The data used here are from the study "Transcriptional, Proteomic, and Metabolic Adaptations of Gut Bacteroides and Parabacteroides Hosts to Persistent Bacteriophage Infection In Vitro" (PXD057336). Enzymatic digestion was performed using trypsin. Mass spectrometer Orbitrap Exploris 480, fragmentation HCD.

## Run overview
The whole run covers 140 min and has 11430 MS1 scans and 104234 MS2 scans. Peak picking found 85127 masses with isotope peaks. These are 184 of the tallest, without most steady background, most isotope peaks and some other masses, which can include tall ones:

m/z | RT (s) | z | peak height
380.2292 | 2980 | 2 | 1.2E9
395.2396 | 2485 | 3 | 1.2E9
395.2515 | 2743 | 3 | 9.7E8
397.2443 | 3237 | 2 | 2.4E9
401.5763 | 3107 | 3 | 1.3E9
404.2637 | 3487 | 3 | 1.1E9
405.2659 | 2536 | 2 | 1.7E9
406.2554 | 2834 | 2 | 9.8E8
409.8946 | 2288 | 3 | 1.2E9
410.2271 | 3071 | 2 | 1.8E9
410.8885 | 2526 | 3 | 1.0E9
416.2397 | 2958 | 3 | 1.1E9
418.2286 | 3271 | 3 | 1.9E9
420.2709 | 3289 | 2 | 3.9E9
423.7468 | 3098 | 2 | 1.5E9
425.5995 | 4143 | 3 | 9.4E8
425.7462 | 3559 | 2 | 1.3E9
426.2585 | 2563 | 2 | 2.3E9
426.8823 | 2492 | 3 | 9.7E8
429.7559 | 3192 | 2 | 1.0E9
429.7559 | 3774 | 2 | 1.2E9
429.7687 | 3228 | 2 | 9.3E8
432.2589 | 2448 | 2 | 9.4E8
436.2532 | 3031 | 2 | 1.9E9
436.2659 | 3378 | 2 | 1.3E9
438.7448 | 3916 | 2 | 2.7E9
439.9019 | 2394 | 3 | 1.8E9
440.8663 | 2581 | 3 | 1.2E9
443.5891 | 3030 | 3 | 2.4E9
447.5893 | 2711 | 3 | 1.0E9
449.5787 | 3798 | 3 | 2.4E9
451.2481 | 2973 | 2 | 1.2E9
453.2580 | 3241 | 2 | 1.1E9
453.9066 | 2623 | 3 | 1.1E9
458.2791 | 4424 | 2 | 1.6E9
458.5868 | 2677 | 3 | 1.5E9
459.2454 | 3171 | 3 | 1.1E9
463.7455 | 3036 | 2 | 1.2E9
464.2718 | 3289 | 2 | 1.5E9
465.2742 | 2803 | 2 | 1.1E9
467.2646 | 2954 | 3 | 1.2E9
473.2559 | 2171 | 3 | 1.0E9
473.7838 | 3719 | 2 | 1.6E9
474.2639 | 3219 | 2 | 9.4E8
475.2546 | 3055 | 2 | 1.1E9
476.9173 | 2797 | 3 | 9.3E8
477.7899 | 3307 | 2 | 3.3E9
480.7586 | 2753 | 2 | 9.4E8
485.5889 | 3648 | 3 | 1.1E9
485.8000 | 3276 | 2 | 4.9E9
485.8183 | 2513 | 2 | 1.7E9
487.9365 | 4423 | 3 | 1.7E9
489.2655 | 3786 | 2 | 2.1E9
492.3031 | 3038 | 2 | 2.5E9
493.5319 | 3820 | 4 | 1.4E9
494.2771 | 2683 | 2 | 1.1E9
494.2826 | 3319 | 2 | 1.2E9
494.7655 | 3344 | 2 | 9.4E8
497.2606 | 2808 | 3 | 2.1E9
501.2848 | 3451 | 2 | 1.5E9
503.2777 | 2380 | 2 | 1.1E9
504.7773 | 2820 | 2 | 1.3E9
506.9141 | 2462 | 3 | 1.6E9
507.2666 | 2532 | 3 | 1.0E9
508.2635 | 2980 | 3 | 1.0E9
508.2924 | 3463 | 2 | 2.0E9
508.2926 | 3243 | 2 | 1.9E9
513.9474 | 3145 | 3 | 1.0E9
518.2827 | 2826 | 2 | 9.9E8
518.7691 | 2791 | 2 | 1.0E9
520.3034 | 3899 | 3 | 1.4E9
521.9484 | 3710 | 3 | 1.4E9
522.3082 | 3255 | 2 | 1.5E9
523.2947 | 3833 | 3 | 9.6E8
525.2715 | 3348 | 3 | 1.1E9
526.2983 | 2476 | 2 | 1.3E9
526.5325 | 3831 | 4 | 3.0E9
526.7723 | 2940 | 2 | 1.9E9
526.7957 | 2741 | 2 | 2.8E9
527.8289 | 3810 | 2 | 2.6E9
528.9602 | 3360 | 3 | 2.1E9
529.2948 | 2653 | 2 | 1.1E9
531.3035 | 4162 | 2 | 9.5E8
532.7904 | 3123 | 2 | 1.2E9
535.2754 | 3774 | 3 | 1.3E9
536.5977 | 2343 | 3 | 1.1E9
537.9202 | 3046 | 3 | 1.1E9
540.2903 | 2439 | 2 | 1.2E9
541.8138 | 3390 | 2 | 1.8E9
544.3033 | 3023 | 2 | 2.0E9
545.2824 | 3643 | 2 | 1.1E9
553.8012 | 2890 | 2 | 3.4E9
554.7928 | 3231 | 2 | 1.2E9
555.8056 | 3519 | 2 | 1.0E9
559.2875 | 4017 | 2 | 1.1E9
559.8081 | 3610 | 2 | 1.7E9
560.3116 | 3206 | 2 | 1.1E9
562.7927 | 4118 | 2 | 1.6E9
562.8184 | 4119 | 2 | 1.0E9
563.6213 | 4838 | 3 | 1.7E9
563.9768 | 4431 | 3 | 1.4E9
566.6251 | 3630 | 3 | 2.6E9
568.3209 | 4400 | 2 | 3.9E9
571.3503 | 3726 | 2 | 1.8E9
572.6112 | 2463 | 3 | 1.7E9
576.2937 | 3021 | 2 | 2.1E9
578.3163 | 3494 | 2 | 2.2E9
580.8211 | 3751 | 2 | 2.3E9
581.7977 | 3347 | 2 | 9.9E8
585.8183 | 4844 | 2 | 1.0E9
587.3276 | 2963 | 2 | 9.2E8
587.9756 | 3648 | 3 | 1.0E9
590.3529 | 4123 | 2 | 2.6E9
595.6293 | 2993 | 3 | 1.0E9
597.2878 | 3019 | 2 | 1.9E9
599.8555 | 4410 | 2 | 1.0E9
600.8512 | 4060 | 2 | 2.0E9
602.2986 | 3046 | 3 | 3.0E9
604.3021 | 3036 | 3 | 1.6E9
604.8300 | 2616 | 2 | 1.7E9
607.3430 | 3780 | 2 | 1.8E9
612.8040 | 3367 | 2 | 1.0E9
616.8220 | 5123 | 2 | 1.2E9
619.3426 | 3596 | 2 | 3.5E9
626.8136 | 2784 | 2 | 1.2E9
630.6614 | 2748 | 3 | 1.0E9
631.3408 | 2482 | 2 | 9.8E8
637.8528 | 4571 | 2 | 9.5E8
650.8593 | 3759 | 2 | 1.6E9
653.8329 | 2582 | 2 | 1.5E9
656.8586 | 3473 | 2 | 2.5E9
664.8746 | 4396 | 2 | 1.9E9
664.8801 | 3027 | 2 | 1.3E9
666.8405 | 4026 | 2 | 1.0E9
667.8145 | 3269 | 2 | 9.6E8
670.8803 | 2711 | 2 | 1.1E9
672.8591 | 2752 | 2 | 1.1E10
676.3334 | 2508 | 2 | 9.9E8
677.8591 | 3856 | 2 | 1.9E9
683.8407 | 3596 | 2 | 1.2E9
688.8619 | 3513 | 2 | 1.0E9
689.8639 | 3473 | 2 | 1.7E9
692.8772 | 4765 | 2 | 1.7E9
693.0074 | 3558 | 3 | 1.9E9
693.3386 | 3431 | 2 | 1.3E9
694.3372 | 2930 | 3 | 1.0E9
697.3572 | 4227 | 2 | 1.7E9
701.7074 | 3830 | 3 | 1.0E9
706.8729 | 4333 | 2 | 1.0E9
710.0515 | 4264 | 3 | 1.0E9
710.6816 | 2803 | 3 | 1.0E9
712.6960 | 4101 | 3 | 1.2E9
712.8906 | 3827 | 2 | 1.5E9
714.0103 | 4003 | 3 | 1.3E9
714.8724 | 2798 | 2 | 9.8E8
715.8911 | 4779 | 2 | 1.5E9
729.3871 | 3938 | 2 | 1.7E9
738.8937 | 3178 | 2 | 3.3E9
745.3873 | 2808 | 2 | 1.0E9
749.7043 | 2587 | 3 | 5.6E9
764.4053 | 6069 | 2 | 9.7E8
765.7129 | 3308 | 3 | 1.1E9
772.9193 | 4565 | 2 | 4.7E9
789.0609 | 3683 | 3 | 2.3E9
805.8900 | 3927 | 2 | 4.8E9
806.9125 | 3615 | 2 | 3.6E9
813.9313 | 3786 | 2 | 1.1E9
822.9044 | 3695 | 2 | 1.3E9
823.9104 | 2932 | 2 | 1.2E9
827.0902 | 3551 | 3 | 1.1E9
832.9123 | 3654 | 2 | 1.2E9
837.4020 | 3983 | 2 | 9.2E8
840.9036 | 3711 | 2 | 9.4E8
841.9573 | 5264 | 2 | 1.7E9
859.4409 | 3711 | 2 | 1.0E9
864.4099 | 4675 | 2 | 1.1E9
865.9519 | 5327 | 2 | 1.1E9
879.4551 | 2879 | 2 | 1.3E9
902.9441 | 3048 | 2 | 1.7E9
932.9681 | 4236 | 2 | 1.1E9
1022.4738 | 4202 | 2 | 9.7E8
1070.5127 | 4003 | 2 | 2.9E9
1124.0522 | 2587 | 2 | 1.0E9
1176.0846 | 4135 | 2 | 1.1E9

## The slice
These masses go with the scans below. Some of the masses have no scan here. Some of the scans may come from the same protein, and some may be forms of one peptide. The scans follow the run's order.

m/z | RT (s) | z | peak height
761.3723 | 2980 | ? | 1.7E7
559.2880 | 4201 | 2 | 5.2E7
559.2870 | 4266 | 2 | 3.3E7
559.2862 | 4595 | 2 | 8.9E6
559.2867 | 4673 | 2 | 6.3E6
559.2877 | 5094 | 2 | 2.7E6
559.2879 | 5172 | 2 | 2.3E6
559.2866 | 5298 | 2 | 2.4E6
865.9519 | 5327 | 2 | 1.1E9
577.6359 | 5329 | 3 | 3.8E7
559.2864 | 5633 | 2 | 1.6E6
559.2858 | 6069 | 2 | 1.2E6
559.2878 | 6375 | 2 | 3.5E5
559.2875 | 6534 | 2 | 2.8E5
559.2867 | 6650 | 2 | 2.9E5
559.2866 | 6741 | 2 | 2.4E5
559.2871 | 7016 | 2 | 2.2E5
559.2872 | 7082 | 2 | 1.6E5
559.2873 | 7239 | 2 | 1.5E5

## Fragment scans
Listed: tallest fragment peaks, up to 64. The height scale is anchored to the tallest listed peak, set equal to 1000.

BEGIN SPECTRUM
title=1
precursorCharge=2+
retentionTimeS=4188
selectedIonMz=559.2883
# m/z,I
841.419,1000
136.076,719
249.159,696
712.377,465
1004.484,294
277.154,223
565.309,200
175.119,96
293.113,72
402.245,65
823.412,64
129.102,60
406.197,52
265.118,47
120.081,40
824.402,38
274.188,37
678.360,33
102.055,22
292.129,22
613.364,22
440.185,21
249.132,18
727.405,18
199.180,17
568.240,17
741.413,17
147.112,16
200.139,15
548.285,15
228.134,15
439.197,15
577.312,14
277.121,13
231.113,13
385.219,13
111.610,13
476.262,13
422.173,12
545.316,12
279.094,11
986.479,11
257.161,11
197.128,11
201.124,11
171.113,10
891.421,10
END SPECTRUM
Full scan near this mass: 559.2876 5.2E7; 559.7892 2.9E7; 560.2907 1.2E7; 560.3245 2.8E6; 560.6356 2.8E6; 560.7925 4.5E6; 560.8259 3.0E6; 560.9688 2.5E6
Rank 1: LYEFYQVR
Chance of being right: 0.98
Next best: none in contention
From: Cell surface protein (DWX27_23740, A0AAQ0LIL2, Bacteroides intestinalis)
Ions assigned: imm E = 102.055 | imm F = 120.081 | imm Y = 136.076 | y1 = 175.119 | internal QV-CO = 200.139 | internal QV = 228.134 | a2 = 249.159 | y2-NH3 = 257.161 | internal YE-CO = 265.118 | y2 = 274.188 | b2 = 277.154 | internal YQ = 292.129 | internal YE = 293.113 | y3-NH3 = 385.219 | y3 = 402.245 | b3 = 406.197 | internal FYQ = 439.197 | y4-NH3 = 548.285 | y4 = 565.309 | internal EFYQ = 568.240 | y5 = 712.377 | y6-H2O = 823.412 | y6 = 841.419 | y7-H2O = 986.479 | y7 = 1004.484

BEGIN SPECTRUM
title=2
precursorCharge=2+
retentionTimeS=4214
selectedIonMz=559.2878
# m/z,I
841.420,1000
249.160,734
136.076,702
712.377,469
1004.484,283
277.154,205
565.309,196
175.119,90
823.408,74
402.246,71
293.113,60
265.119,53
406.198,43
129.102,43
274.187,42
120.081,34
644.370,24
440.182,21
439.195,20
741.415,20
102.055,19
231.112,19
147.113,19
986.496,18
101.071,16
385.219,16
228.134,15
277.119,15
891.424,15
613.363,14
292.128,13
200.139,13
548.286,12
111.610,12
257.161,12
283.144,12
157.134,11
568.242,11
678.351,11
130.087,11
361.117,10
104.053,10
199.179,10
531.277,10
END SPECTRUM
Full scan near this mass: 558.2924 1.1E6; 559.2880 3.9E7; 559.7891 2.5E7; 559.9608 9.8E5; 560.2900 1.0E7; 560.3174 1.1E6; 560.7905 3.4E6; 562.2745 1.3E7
The same precursor as scan 1 and at about the same time. Shared peaks include scan 1's b3, y1, y2, y3, y4, y5, y6 and y7.
Rank 1: LYEFYQVR
Chance of being right: 0.98
Next best: none in contention
From: Cell surface protein (DWX27_23740, A0AAQ0LIL2, Bacteroides intestinalis)
Ions assigned: imm Q = 101.071 | imm E = 102.055 | imm F = 120.081 | imm Y = 136.076 | y1 = 175.119 | internal QV-CO = 200.139 | internal QV = 228.134 | a2 = 249.160 | y2-NH3 = 257.161 | internal YE-CO = 265.119 | y2 = 274.187 | internal EF = 277.119 | b2 = 277.154 | internal YQ = 292.128 | internal YE = 293.113 | y3-NH3 = 385.219 | y3 = 402.246 | b3 = 406.198 | internal FYQ = 439.195 | internal YEF = 440.182 | y4-NH3 = 548.286 | y4 = 565.309 | internal EFYQ = 568.242 | y5 = 712.377 | y6-H2O = 823.408 | y6 = 841.420 | y7 = 1004.484

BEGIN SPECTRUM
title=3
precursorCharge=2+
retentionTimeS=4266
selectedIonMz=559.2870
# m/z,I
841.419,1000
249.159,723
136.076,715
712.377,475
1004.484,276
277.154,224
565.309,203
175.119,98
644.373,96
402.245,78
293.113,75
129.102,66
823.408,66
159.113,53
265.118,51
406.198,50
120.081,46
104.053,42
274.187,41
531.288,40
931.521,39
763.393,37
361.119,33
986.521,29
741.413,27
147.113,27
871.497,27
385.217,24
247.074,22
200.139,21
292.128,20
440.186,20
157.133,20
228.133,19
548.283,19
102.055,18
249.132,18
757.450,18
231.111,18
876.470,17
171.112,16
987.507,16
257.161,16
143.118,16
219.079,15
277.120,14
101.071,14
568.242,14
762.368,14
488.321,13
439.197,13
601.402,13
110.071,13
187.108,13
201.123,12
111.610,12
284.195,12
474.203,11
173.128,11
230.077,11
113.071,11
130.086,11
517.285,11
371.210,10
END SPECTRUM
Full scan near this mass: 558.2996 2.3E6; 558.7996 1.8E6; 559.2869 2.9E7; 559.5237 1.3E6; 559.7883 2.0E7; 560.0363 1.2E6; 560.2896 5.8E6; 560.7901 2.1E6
The same precursor as scan 2. The peaks in common include scan 2's b3, y1, y2, y3, y4, y5, y6 and y7.
Rank 1: LYEFYQVR
Chance of being right: 0.98
Next best: none in contention
From: Cell surface protein (DWX27_23740, A0AAQ0LIL2, Bacteroides intestinalis)
Ions assigned: imm Q = 101.071 | imm E = 102.055 | imm F = 120.081 | imm Y = 136.076 | y1 = 175.119 | internal QV-CO = 200.139 | internal QV = 228.133 | a2 = 249.159 | y2-NH3 = 257.161 | internal YE-CO = 265.118 | y2 = 274.187 | internal EF = 277.120 | b2 = 277.154 | internal YQ = 292.128 | internal YE = 293.113 | y3-NH3 = 385.217 | y3 = 402.245 | b3 = 406.198 | internal FYQ = 439.197 | y4-NH3 = 548.283 | y4 = 565.309 | internal EFYQ = 568.242 | y5 = 712.377 | y6-H2O = 823.408 | y6 = 841.419 | y7 = 1004.484

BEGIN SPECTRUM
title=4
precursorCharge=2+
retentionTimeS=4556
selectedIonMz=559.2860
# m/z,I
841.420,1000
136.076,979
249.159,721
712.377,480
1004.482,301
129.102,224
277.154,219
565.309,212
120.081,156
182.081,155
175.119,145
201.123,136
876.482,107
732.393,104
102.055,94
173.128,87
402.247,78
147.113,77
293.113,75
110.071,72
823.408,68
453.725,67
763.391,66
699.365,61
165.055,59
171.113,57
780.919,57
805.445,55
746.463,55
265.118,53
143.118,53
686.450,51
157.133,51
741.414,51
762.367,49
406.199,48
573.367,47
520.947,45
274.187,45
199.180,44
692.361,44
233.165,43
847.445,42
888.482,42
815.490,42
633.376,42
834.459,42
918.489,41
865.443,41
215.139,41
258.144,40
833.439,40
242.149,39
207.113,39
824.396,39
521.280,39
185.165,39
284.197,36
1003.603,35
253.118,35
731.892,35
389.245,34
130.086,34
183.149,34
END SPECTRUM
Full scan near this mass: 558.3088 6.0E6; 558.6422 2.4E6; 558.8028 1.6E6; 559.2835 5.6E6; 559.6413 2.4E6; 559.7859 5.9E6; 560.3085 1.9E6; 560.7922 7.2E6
Same precursor as scan 3, but 5 min later. The peaks in common include that scan's b3, y1, y2, y3, y4, y5, y6 and y7.
Rank 1: LYEFYQVR
Chance of being right: 0.98
Next best: none in contention
From: Cell surface protein (DWX27_23740, A0AAQ0LIL2, Bacteroides intestinalis)
Ions assigned: imm E = 102.055 | imm F = 120.081 | imm Y = 136.076 | y1 = 175.119 | a2 = 249.159 | internal YE-CO = 265.118 | y2 = 274.187 | b2 = 277.154 | internal YE = 293.113 | y3 = 402.247 | b3 = 406.199 | y4 = 565.309 | y5 = 712.377 | y6-H2O = 823.408 | y6-NH3 = 824.396 | y6 = 841.420 | y7 = 1004.482

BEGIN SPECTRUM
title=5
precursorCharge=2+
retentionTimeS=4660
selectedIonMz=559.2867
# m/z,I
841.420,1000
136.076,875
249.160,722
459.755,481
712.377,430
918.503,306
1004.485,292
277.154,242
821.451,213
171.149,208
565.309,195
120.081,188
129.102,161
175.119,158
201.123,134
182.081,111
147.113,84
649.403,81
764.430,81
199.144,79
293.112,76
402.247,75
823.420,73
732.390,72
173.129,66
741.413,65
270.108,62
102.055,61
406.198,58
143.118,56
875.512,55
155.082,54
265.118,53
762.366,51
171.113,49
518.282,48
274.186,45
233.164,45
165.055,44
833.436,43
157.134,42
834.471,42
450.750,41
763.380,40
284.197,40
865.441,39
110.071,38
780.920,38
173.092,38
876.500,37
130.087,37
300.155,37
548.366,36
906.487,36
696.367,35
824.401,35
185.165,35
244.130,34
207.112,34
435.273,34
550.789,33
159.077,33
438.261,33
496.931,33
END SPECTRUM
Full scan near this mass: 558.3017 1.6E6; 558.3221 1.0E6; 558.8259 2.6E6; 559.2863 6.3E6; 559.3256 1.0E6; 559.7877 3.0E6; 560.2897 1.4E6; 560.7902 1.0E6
Same precursor as scan 3, but 7 min later. The peaks in common include scan 3's b3, y1, y2, y3, y4, y5, y6 and y7.
Rank 1: LYEFYQVR
Chance of being right: 0.99
Next best: none in contention
From: Cell surface protein (DWX27_23740, A0AAQ0LIL2, Bacteroides intestinalis)
Ions assigned: imm E = 102.055 | imm F = 120.081 | imm Y = 136.076 | y1 = 175.119 | a2 = 249.160 | internal YE-CO = 265.118 | y2 = 274.186 | b2 = 277.154 | internal YE = 293.112 | y3 = 402.247 | b3 = 406.198 | y4 = 565.309 | y5 = 712.377 | y6-H2O = 823.420 | y6-NH3 = 824.401 | y6 = 841.420 | y7 = 1004.485

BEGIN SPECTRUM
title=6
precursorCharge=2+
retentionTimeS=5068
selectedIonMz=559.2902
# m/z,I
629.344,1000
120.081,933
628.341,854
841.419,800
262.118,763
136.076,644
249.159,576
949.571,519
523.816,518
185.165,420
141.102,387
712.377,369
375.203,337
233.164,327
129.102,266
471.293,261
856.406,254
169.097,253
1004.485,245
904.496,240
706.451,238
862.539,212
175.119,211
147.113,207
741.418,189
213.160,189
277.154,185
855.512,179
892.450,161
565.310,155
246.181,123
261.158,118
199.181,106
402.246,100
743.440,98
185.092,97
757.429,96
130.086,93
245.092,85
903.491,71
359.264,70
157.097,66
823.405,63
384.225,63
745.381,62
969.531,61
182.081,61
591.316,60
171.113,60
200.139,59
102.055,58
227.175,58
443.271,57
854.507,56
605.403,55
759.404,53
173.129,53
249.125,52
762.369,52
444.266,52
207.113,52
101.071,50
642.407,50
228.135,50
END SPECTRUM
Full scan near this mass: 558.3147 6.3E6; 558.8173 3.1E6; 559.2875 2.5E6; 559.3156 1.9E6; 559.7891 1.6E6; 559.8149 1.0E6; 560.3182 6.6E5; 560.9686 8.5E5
The same precursor as scan 1, but 15 min later. Recurring here: that scan's b2, y1, y3, y4, y5, y6 and y7.
Rank 1: LYEFYQVR
Chance of being right: 0.95
Next best: none in contention
From: Cell surface protein (DWX27_23740, A0AAQ0LIL2, Bacteroides intestinalis)
Ions assigned: imm Q = 101.071 | imm E = 102.055 | imm F = 120.081 | imm Y = 136.076 | y1 = 175.119 | a2 = 249.159 | b2 = 277.154 | y3 = 402.246 | y4 = 565.310 | y5 = 712.377 | y6-H2O = 823.405 | y6 = 841.419 | y7 = 1004.485

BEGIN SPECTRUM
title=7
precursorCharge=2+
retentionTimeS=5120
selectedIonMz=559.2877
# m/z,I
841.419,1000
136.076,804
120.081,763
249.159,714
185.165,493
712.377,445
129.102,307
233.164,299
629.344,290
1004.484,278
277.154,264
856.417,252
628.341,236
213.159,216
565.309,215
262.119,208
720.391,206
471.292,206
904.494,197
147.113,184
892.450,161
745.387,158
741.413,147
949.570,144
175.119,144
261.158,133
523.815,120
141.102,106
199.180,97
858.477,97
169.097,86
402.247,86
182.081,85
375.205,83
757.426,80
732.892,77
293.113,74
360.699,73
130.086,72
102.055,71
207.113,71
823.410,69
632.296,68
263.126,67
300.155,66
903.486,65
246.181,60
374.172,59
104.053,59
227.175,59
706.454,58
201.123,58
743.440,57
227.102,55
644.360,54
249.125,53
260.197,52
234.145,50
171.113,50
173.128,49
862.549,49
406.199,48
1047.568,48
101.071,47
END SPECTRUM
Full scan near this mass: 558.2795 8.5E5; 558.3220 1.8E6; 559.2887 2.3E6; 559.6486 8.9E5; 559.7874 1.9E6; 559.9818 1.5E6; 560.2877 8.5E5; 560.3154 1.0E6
The same precursor as scan 2, but 15 min later. Recurring here: that scan's b2, b3, y1, y3, y4, y5, y6 and y7.
Rank 1: LYEFYQVR
Chance of being right: 0.95
Next best: none in contention
From: Cell surface protein (DWX27_23740, A0AAQ0LIL2, Bacteroides intestinalis)
Ions assigned: imm Q = 101.071 | imm E = 102.055 | imm F = 120.081 | imm Y = 136.076 | y1 = 175.119 | a2 = 249.159 | b2 = 277.154 | internal YE = 293.113 | y3 = 402.247 | b3 = 406.199 | y4 = 565.309 | y5 = 712.377 | y6-H2O = 823.410 | y6 = 841.419 | y7 = 1004.484
Another precursor seems to contribute: IVSAMKDIVPEFISK (3+, m/z 559.65): y1 = 147.113 | b2 = 213.159 | y2 = 234.145 | y6 = 720.391 | b7 = 745.387 | b8 = 858.477 | y9 = 1047.568

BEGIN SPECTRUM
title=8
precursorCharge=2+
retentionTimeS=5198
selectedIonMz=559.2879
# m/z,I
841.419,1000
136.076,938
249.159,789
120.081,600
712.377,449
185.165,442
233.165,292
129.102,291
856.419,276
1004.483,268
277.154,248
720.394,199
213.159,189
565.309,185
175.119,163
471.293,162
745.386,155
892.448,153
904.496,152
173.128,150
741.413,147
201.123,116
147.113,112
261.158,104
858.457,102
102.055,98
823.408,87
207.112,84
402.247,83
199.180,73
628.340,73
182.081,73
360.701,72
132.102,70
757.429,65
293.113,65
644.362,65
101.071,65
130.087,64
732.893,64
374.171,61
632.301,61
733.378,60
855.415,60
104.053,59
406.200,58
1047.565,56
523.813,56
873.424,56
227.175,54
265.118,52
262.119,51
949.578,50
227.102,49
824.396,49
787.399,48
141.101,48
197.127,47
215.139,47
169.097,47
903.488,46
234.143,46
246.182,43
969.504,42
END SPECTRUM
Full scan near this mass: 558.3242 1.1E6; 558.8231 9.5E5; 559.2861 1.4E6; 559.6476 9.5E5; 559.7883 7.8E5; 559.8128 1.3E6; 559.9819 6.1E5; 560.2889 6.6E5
The same precursor as scan 2, but 16 min later. Shared peaks include that scan's b2, b3, y1, y3, y4, y5, y6 and y7.
Rank 1: LYEFYQVR
Chance of being right: 0.95
Next best: none in contention
From: Cell surface protein (DWX27_23740, A0AAQ0LIL2, Bacteroides intestinalis)
Ions assigned: imm Q = 101.071 | imm E = 102.055 | imm F = 120.081 | imm Y = 136.076 | y1 = 175.119 | a2 = 249.159 | internal YE-CO = 265.118 | b2 = 277.154 | internal YE = 293.113 | y3 = 402.247 | b3 = 406.200 | y4 = 565.309 | y5 = 712.377 | y6-H2O = 823.408 | y6-NH3 = 824.396 | y6 = 841.419 | y7 = 1004.483

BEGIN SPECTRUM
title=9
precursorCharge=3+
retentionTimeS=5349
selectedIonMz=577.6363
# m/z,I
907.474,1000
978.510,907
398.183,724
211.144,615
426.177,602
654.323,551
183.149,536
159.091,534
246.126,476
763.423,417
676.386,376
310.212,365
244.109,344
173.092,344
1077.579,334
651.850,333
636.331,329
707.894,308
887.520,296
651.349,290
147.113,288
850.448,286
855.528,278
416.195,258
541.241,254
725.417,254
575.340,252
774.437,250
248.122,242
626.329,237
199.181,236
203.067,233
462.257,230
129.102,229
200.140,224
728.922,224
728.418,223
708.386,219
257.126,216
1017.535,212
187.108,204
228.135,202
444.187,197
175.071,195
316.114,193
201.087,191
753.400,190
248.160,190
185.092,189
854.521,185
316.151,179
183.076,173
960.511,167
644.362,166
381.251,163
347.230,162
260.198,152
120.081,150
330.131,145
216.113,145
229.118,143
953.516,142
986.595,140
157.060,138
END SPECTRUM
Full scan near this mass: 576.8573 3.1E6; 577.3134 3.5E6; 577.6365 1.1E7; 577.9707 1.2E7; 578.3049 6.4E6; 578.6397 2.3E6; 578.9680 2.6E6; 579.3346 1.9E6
Rank 1: EAGWPLVAGSSTLDVTK
Chance of being right: 0.99
Next best: none in contention
From: Cell surface protein (DWX27_23740, A0AAQ0LIL2, Bacteroides intestinalis)
Ions assigned: y1-H2O = 129.102 | y1 = 147.113 | internal SS-H2O = 157.060 | imm W = 159.091 | a2 = 173.092 | internal SS = 175.071 | b2-H2O = 183.076 | internal PL-CO = 183.149 | b2 = 201.087 | internal PL = 211.144 | internal GW-CO = 216.113 | internal VAG = 228.135 | internal LD = 229.118 | internal GW = 244.109 | y2 = 248.160 | internal PLV = 310.212 | y3 = 347.230 | internal PLVA = 381.251 | a4 = 416.195 | b4-H2O = 426.177 | b4 = 444.187 | y4 = 462.257 | b5 = 541.241 | y5 = 575.340 | a6 = 626.329 | y13++ = 644.362 | b6 = 654.323 | y6 = 676.386 | b7 = 753.400 | y7 = 763.423 | y8 = 850.448 | y9 = 907.474 | y10 = 978.510 | y11 = 1077.579
Another precursor seems to contribute: SDIIDAEVLDAAKELK (3+, m/z 577.31): b2 = 203.067 | y2 = 260.198 | b3 = 316.151 | y7 = 774.437 | y8 = 887.520 | y9 = 986.595

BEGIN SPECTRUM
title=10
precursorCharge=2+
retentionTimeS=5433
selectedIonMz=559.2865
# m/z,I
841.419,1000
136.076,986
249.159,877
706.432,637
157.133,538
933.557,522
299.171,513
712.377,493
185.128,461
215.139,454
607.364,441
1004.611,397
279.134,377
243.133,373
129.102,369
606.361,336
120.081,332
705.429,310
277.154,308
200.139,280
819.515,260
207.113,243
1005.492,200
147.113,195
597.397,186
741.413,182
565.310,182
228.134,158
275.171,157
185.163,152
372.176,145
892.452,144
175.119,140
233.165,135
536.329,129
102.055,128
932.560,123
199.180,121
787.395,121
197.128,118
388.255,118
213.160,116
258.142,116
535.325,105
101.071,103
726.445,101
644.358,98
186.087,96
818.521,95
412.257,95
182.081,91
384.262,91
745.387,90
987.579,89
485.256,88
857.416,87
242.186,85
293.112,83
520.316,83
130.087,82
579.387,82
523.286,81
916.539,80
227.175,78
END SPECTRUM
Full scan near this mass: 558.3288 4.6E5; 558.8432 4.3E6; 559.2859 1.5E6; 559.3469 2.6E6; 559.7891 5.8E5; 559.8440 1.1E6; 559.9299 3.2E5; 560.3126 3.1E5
Same precursor as scan 5, but 13 min later. Shared peaks include that scan's b2, y1, y4, y5 and y6.
Rank 1: LYEFYQVR
Chance of being right: 0.70
Next best: none in contention
From: Cell surface protein (DWX27_23740, A0AAQ0LIL2, Bacteroides intestinalis), if the peptide is right
Ions assigned: imm Q = 101.071 | imm E = 102.055 | imm F = 120.081 | imm Y = 136.076 | y1 = 175.119 | a2 = 249.159 | b2 = 277.154 | y4 = 565.310 | y5 = 712.377 | y6 = 841.419
Another precursor seems to contribute: IANLVAFLQK (2+, m/z 558.84): y1 = 147.113 | b2 = 185.128 | y2 = 275.171 | b3 = 299.171 | y3 = 388.255 | b4 = 412.257 | y4 = 535.325 | y5 = 606.361 | y6 = 705.429 | y8 = 932.560

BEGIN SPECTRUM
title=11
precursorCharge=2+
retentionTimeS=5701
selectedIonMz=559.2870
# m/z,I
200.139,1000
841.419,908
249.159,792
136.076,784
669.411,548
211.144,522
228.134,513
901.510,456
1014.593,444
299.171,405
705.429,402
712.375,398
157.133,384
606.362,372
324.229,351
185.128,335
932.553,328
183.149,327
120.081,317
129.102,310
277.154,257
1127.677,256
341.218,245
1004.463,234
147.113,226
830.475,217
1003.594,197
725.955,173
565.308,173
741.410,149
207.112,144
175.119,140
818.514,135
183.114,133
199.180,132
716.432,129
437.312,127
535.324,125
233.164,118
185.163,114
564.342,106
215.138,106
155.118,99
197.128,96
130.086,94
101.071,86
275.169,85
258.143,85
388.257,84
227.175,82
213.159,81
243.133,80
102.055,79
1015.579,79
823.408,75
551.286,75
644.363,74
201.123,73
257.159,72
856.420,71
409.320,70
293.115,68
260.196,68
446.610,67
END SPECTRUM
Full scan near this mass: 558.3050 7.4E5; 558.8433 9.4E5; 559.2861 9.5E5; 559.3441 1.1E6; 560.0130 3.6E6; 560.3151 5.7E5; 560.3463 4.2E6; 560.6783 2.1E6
Same precursor as scan 3, but 24 min later. Shared peaks include scan 3's b2, y1, y4, y5 and y6.
Rank 1: LYEFYQVR
Chance of being right: 0.75
Next best: none in contention
From: Cell surface protein (DWX27_23740, A0AAQ0LIL2, Bacteroides intestinalis), if the peptide is right
Ions assigned: imm Q = 101.071 | imm E = 102.055 | imm F = 120.081 | imm Y = 136.076 | y1 = 175.119 | a2 = 249.159 | y2-NH3 = 257.159 | b2 = 277.154 | y4 = 565.308 | y5 = 712.375 | y6-H2O = 823.408 | y6 = 841.419
Another precursor seems to contribute: IANLVAFLQK (2+, m/z 558.84): y1 = 147.113 | b2 = 185.128 | y2 = 275.169 | b3 = 299.171 | y3 = 388.257 | y4 = 535.324 | y5 = 606.362 | y6 = 705.429 | y7 = 818.514 | y8 = 932.553 | y9 = 1003.594

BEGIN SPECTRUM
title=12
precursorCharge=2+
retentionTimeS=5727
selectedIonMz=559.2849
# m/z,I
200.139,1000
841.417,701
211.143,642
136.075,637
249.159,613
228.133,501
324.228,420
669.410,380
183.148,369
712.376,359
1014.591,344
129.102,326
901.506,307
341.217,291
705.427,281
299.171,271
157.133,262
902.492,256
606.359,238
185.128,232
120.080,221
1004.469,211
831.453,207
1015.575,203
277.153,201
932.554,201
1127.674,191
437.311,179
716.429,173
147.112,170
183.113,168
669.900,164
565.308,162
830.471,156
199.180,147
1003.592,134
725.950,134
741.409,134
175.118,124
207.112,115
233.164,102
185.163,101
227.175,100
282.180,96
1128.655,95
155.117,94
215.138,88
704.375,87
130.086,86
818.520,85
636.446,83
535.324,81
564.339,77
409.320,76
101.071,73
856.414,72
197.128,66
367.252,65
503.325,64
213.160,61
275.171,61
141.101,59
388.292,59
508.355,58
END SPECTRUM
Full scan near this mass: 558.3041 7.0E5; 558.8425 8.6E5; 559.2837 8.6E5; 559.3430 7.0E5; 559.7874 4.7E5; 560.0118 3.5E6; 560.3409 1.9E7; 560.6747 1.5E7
The same precursor as scan 4, but 20 min later. Shared peaks include scan 4's b2, y1, y4, y5 and y6.
Rank 1: LYEFYQVR
Chance of being right: 0.85
Next best: IYEFYLNR (prob. 0.05)
Different peptides fit this precursor.
From: Cell surface protein (DWX27_23740, A0AAQ0LIL2, Bacteroides intestinalis)
Ions assigned (best match): imm Q = 101.071 | imm F = 120.080 | imm Y = 136.075 | y1 = 175.118 | a2 = 249.159 | b2 = 277.153 | y4 = 565.308 | y5 = 712.376 | y6 = 841.417

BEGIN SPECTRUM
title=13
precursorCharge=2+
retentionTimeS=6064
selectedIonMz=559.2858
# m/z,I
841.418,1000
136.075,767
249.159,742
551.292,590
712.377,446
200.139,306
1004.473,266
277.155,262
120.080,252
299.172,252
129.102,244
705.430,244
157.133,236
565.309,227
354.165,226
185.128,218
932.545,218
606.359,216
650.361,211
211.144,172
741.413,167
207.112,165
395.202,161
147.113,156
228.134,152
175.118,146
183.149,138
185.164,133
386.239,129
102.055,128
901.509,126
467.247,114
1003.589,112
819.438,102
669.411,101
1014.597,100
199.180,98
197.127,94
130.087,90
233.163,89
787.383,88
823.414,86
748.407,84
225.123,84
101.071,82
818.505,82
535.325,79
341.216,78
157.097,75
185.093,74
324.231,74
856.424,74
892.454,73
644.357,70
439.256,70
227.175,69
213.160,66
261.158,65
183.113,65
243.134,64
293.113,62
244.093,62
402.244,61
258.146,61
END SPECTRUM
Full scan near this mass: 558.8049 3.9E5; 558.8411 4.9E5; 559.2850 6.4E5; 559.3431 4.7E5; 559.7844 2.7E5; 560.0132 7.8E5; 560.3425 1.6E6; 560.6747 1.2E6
Same precursor as scan 4, but 25 min later. Recurring here: that scan's b2, y1, y3, y4, y5, y6 and y7.
Rank 1: LYEFYQVR
Chance of being right: 0.95
Next best: none in contention
From: Cell surface protein (DWX27_23740, A0AAQ0LIL2, Bacteroides intestinalis)
Ions assigned: imm Q = 101.071 | imm E = 102.055 | imm F = 120.080 | imm Y = 136.075 | y1 = 175.118 | a2 = 249.159 | b2 = 277.155 | y3 = 402.244 | y4 = 565.309 | y5 = 712.377 | y6-H2O = 823.414 | y6 = 841.418 | y7 = 1004.473
Another precursor seems to contribute: IANLVAFLQK (2+, m/z 558.84): y1 = 147.113 | b2 = 185.128 | b3 = 299.172 | y4 = 535.325 | y5 = 606.359 | y6 = 705.430 | y7 = 818.505 | y9 = 1003.589

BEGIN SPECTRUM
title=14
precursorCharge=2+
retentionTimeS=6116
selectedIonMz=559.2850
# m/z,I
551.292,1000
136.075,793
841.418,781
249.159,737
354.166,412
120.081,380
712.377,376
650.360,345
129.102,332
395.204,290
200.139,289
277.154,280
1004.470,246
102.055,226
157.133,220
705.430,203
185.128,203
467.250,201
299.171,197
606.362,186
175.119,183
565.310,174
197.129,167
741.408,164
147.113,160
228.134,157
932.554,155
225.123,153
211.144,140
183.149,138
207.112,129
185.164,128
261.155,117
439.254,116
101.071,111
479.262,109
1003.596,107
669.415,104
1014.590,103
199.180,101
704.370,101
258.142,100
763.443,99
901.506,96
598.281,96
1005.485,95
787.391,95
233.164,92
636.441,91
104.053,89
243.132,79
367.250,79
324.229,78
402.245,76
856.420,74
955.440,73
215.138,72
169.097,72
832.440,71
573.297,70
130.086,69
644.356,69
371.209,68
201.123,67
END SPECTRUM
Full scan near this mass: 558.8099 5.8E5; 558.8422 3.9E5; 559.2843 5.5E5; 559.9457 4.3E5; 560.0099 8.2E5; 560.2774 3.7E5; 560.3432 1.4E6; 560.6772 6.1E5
The same precursor as scan 12, but 6 min later. Shared peaks include scan 12's b2, y1, y4, y5 and y6.
Rank 1: LYEFYQVR
Chance of being right: 0.95
Next best: none in contention
From: Cell surface protein (DWX27_23740, A0AAQ0LIL2, Bacteroides intestinalis)
Ions assigned: imm Q = 101.071 | imm E = 102.055 | imm F = 120.081 | imm Y = 136.075 | y1 = 175.119 | a2 = 249.159 | b2 = 277.154 | y3 = 402.245 | y4 = 565.310 | y5 = 712.377 | y6 = 841.418
Another precursor seems to contribute: IANLVAFLQK (2+, m/z 558.84): y1 = 147.113 | b2 = 185.128 | b3 = 299.171 | y5 = 606.362 | y6 = 705.430 | y8 = 932.554 | y9 = 1003.596

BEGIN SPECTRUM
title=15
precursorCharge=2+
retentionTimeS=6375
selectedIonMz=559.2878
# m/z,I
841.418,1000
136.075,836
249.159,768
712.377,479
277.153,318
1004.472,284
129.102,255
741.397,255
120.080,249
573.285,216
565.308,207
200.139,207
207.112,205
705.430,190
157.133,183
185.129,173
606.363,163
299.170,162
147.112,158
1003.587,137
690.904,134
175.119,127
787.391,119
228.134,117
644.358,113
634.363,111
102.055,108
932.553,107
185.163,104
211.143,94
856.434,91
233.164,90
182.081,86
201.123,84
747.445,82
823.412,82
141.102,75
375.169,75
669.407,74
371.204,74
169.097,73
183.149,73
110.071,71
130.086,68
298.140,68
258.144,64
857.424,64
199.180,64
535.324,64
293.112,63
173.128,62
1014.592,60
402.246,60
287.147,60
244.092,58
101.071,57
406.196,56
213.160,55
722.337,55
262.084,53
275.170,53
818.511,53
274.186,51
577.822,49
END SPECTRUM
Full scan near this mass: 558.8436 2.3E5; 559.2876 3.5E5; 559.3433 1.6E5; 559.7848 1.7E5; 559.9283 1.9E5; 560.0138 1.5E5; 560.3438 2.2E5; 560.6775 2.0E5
Same precursor as scan 2, but 36 min later. Shared peaks include that scan's b3, y1, y2, y3, y4, y5, y6 and y7.
Rank 1: LYEFYQVR
Chance of being right: 0.98
Next best: none in contention
From: Cell surface protein (DWX27_23740, A0AAQ0LIL2, Bacteroides intestinalis)
Ions assigned: imm Q = 101.071 | imm E = 102.055 | imm F = 120.080 | imm Y = 136.075 | y1 = 175.119 | internal QV-CO = 200.139 | internal QV = 228.134 | a2 = 249.159 | y2 = 274.186 | b2 = 277.153 | internal YE = 293.112 | y3 = 402.246 | b3 = 406.196 | y4 = 565.308 | y5 = 712.377 | y6-H2O = 823.412 | y6 = 841.418 | y7 = 1004.472
Another precursor seems to contribute: IANLVAFLQK (2+, m/z 558.84): y1 = 147.112 | b2 = 185.129 | y2 = 275.170 | b3 = 299.170 | y4 = 535.324 | y5 = 606.363 | y6 = 705.430 | y7 = 818.511 | y8 = 932.553 | y9 = 1003.587

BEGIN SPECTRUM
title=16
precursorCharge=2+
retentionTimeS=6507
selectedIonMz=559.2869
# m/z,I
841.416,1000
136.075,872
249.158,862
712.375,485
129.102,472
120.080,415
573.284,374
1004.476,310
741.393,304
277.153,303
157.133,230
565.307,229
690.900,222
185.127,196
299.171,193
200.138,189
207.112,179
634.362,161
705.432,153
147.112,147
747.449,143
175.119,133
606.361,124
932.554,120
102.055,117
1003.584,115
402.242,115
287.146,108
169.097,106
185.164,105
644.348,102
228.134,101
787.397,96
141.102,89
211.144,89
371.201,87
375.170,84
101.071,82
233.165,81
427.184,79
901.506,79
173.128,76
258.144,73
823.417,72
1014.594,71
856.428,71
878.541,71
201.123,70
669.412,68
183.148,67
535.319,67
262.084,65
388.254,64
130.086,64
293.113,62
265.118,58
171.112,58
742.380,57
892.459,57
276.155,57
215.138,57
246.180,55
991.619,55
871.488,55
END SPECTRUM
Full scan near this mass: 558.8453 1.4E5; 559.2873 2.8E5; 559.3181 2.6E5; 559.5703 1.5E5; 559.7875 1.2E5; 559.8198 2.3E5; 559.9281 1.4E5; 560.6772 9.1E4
The same precursor as scan 3, but 37 min later. Shared peaks include that scan's b2, y1, y3, y4, y5, y6 and y7.
Rank 1: LYEFYQVR
Chance of being right: 0.95
Next best: none in contention
From: Cell surface protein (DWX27_23740, A0AAQ0LIL2, Bacteroides intestinalis)
Ions assigned: imm Q = 101.071 | imm E = 102.055 | imm F = 120.080 | imm Y = 136.075 | y1 = 175.119 | internal QV-CO = 200.138 | internal QV = 228.134 | a2 = 249.158 | internal YE-CO = 265.118 | b2 = 277.153 | internal YE = 293.113 | y3 = 402.242 | y4 = 565.307 | y5 = 712.375 | y6 = 841.416 | y7 = 1004.476
Another precursor seems to contribute: IANLVAFLQK (2+, m/z 558.84): y1 = 147.112 | b2 = 185.127 | b3 = 299.171 | y3 = 388.254 | y4 = 535.319 | y5 = 606.361 | y8 = 932.554 | y9 = 1003.584

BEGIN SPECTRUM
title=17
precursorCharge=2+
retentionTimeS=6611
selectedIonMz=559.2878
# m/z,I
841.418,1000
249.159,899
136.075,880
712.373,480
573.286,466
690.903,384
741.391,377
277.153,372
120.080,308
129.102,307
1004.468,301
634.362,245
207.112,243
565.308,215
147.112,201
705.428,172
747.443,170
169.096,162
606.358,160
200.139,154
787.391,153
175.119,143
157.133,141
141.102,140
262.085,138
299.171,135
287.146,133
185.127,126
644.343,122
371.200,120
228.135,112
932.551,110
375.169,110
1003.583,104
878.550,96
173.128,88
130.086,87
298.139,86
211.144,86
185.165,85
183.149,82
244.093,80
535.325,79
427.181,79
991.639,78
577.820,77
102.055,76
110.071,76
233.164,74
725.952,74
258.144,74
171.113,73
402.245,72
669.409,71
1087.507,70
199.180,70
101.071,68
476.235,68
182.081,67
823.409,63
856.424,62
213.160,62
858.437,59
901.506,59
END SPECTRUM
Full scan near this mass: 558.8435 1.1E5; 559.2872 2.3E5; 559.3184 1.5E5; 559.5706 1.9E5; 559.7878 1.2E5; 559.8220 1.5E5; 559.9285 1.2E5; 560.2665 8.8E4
Same precursor as scan 2, but 40 min later. Shared peaks include that scan's b2, y1, y3, y4, y5 and y6.
Rank 1: LYEFYQVR
Chance of being right: 0.95
Next best: none in contention
From: Cell surface protein (DWX27_23740, A0AAQ0LIL2, Bacteroides intestinalis)
Ions assigned: imm Q = 101.071 | imm E = 102.055 | imm F = 120.080 | imm Y = 136.075 | y1 = 175.119 | internal QV-CO = 200.139 | internal QV = 228.135 | a2 = 249.159 | b2 = 277.153 | y3 = 402.245 | y4 = 565.308 | y5 = 712.373 | y6-H2O = 823.409 | y6 = 841.418
Another precursor seems to contribute: IANLVAFLQK (2+, m/z 558.84): y1 = 147.112 | b2 = 185.127 | b3 = 299.171 | y4 = 535.325 | y5 = 606.358 | y6 = 705.428 | y8 = 932.551

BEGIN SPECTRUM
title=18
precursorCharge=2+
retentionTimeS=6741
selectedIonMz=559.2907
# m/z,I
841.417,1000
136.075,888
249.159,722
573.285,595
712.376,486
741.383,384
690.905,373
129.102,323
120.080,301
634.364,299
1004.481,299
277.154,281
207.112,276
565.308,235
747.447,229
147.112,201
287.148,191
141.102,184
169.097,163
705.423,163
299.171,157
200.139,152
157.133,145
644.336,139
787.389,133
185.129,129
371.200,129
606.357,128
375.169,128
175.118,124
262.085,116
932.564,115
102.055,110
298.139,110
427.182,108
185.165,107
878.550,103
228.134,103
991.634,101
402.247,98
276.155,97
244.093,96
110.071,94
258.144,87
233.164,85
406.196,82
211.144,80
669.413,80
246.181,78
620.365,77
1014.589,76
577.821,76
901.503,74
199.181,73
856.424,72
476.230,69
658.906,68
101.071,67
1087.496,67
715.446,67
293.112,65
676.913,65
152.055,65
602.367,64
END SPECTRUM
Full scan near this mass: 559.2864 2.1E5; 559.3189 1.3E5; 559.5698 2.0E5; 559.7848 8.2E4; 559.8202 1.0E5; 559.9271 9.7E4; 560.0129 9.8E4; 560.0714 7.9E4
The same precursor as scan 6, but 28 min later. Shared peaks include that scan's b2, y1, y3, y4, y5, y6 and y7.
Rank 1: LYEFYQVR
Chance of being right: 0.95
Next best: IYEFYLNR (prob. 0.05)
Different peptides fit this precursor.
From: Cell surface protein (DWX27_23740, A0AAQ0LIL2, Bacteroides intestinalis)
Ions assigned (best match): imm Q = 101.071 | imm E = 102.055 | imm F = 120.080 | imm Y = 136.075 | y1 = 175.118 | a2 = 249.159 | b2 = 277.154 | y3 = 402.247 | b3 = 406.196 | y4 = 565.308 | y5 = 712.376 | y6 = 841.417 | y7 = 1004.481

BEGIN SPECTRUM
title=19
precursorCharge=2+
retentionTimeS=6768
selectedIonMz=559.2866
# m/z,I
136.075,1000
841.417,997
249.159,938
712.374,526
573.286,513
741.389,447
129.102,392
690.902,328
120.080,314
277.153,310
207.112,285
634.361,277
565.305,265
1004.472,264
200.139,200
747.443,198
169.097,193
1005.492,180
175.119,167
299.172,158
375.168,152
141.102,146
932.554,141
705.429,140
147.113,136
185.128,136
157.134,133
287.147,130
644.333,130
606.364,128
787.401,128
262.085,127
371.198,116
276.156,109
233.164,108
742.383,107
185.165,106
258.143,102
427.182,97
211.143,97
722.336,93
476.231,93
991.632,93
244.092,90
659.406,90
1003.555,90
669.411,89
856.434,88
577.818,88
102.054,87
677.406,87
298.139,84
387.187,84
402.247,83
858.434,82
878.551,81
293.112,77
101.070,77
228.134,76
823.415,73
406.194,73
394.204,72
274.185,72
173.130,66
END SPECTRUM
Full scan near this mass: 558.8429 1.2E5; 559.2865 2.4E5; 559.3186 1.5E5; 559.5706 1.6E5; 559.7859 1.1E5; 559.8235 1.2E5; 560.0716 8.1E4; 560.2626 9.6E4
The same precursor as scan 5, but 35 min later. Shared peaks include that scan's b3, y1, y2, y3, y4, y5, y6 and y7.
Rank 1: LYEFYQVR
Chance of being right: 0.98
Next best: none in contention
From: Cell surface protein (DWX27_23740, A0AAQ0LIL2, Bacteroides intestinalis)
Ions assigned: imm Q = 101.070 | imm E = 102.054 | imm F = 120.080 | imm Y = 136.075 | y1 = 175.119 | internal QV-CO = 200.139 | internal QV = 228.134 | a2 = 249.159 | y2 = 274.185 | b2 = 277.153 | internal YE = 293.112 | y3 = 402.247 | b3 = 406.194 | y4 = 565.305 | y5 = 712.374 | y6-H2O = 823.415 | y6 = 841.417 | y7 = 1004.472

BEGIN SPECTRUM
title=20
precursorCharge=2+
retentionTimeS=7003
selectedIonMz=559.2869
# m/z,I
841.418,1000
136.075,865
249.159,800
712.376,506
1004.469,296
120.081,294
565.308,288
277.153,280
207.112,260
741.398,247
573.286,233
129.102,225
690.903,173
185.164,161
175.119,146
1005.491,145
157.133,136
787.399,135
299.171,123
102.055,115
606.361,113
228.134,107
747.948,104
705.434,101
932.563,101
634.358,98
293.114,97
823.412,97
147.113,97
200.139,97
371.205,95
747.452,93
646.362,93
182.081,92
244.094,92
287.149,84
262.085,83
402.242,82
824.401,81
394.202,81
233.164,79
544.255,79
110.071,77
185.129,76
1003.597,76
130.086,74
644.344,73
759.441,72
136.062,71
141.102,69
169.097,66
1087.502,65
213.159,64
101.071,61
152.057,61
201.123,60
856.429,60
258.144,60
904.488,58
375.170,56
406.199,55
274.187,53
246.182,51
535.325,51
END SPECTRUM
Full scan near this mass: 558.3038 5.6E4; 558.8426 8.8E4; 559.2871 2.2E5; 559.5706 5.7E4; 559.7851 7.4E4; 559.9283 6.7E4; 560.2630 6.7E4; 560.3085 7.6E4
The same precursor as scan 16, but 8 min later. The peaks in common include scan 16's b2, y1, y3, y4, y5, y6 and y7.
Rank 1: LYEFYQVR
Chance of being right: 0.98
Next best: none in contention
From: Cell surface protein (DWX27_23740, A0AAQ0LIL2, Bacteroides intestinalis)
Ions assigned: imm Q = 101.071 | imm E = 102.055 | imm F = 120.081 | imm Y = 136.075 | y1 = 175.119 | internal QV-CO = 200.139 | internal QV = 228.134 | a2 = 249.159 | y2 = 274.187 | b2 = 277.153 | internal YE = 293.114 | y3 = 402.242 | b3 = 406.199 | y4 = 565.308 | y5 = 712.376 | y6-H2O = 823.412 | y6-NH3 = 824.401 | y6 = 841.418 | y7 = 1004.469
Another precursor seems to contribute: IANLVAFLQK (2+, m/z 558.84): y1 = 147.113 | b2 = 185.129 | b3 = 299.171 | y4 = 535.325 | y5 = 606.361 | y9 = 1003.597

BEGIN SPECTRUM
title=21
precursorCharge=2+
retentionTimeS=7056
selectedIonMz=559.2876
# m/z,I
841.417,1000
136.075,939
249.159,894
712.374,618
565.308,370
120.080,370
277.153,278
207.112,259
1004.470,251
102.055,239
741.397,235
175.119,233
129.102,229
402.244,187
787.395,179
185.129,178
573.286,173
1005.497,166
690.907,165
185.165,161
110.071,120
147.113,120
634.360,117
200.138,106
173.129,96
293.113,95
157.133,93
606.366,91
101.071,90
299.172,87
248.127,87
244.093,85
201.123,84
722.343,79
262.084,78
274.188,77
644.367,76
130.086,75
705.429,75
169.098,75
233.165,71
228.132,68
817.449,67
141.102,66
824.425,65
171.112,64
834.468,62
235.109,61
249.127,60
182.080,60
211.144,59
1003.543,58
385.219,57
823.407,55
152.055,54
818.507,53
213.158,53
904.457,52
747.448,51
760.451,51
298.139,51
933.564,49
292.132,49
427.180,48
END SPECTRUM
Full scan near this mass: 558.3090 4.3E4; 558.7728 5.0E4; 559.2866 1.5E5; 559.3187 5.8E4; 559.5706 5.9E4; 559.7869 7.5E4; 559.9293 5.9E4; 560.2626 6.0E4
The same precursor as scan 7, but 32 min later. Shared peaks include scan 7's b2, y1, y3, y4, y5, y6 and y7.
Rank 1: LYEFYQVR
Chance of being right: 0.99
Next best: none in contention
From: Cell surface protein (DWX27_23740, A0AAQ0LIL2, Bacteroides intestinalis)
Ions assigned: imm Q = 101.071 | imm E = 102.055 | imm F = 120.080 | imm Y = 136.075 | y1 = 175.119 | internal QV-CO = 200.138 | internal QV = 228.132 | a2 = 249.159 | y2 = 274.188 | b2 = 277.153 | internal YE = 293.113 | y3-NH3 = 385.219 | y3 = 402.244 | y4 = 565.308 | y5 = 712.374 | y6-H2O = 823.407 | y6 = 841.417 | y7 = 1004.470

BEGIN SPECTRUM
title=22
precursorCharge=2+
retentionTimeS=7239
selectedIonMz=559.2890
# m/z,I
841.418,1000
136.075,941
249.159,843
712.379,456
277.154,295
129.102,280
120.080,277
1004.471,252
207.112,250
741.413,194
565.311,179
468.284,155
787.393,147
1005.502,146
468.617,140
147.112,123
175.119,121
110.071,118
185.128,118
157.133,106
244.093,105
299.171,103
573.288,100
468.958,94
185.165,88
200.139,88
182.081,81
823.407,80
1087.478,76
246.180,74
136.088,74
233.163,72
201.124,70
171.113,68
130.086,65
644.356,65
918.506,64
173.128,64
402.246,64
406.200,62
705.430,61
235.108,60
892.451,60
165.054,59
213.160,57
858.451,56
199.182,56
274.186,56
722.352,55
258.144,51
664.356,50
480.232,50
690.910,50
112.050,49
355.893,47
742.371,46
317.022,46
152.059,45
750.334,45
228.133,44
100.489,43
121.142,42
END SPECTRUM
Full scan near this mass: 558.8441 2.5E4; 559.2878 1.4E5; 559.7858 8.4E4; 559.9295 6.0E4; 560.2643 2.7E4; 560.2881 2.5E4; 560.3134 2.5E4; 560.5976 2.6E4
The same precursor as scan 1, but 51 min later. Recurring here: scan 1's b3, y1, y2, y3, y4, y5, y6 and y7.
Rank 1: LYEFYQVR
Chance of being right: 0.98
Next best: none in contention
From: Cell surface protein (DWX27_23740, A0AAQ0LIL2, Bacteroides intestinalis)
Ions assigned: imm F = 120.080 | imm Y = 136.075 | y1 = 175.119 | internal QV-CO = 200.139 | internal QV = 228.133 | a2 = 249.159 | y2 = 274.186 | b2 = 277.154 | y3 = 402.246 | b3 = 406.200 | y4 = 565.311 | y5 = 712.379 | y6-H2O = 823.407 | y6 = 841.418 | y7 = 1004.471

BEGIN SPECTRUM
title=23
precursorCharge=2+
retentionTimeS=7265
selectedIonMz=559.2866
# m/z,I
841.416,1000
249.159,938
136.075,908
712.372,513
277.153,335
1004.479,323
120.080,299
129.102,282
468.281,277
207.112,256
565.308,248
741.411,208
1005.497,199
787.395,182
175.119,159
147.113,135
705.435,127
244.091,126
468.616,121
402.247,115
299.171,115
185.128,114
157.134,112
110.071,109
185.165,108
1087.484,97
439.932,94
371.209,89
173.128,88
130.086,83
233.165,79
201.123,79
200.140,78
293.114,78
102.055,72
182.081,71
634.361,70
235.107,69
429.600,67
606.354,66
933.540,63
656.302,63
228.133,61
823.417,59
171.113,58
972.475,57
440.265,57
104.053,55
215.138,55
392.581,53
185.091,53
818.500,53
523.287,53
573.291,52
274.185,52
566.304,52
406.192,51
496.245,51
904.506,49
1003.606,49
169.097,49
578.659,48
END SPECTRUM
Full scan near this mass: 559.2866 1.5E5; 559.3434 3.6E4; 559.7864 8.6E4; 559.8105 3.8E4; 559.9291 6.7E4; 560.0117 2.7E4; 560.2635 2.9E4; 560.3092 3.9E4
The same precursor as scan 19, but 8 min later. Shared peaks include scan 19's b3, y1, y2, y3, y4, y5, y6 and y7.
Rank 1: LYEFYQVR
Chance of being right: 0.98
Next best: none in contention
From: Cell surface protein (DWX27_23740, A0AAQ0LIL2, Bacteroides intestinalis)
Ions assigned: imm E = 102.055 | imm F = 120.080 | imm Y = 136.075 | y1 = 175.119 | internal QV-CO = 200.140 | internal QV = 228.133 | a2 = 249.159 | y2 = 274.185 | b2 = 277.153 | internal YE = 293.114 | y3 = 402.247 | b3 = 406.192 | y4 = 565.308 | y5 = 712.372 | y6-H2O = 823.417 | y6 = 841.416 | y7 = 1004.479

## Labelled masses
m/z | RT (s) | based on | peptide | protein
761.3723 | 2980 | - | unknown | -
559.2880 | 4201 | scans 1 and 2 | LYEFYQVR | Cell surface protein (A0AAQ0LIL2)
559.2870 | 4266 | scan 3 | LYEFYQVR | Cell surface protein (A0AAQ0LIL2)
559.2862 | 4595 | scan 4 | LYEFYQVR | Cell surface protein (A0AAQ0LIL2)
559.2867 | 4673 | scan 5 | LYEFYQVR | Cell surface protein (A0AAQ0LIL2)
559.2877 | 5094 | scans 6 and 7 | LYEFYQVR | Cell surface protein (A0AAQ0LIL2)
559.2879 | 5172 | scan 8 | LYEFYQVR | Cell surface protein (A0AAQ0LIL2)
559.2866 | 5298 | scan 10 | LYEFYQVR (uncertain) | Cell surface protein (A0AAQ0LIL2), if the peptide is right
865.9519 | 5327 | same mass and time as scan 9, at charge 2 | EAGWPLVAGSSTLDVTK | Cell surface protein (A0AAQ0LIL2)
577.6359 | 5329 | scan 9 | EAGWPLVAGSSTLDVTK | Cell surface protein (A0AAQ0LIL2)
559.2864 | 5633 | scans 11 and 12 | LYEFYQVR | Cell surface protein (A0AAQ0LIL2)
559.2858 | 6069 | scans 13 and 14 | LYEFYQVR | Cell surface protein (A0AAQ0LIL2)
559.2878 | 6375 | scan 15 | LYEFYQVR | Cell surface protein (A0AAQ0LIL2)
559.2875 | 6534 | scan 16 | LYEFYQVR | Cell surface protein (A0AAQ0LIL2)
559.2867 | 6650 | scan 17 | LYEFYQVR | Cell surface protein (A0AAQ0LIL2)
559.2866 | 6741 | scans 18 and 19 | LYEFYQVR | Cell surface protein (A0AAQ0LIL2)
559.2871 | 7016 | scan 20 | LYEFYQVR | Cell surface protein (A0AAQ0LIL2)
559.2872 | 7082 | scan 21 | LYEFYQVR | Cell surface protein (A0AAQ0LIL2)
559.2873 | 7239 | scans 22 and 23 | LYEFYQVR | Cell surface protein (A0AAQ0LIL2)

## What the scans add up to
- Scans 1, 2, 3, 4, 5, 6, 7, 8, 9, 12, 13, 14, 15, 16, 17, 18, 19, 20, 21, 22 and 23: 2 peptides of Cell surface protein (DWX27_23740, A0AAQ0LIL2, Bacteroides intestinalis). These scans cover residues 936-960 of its 1050 residues. Scans 10 and 11 may belong here too.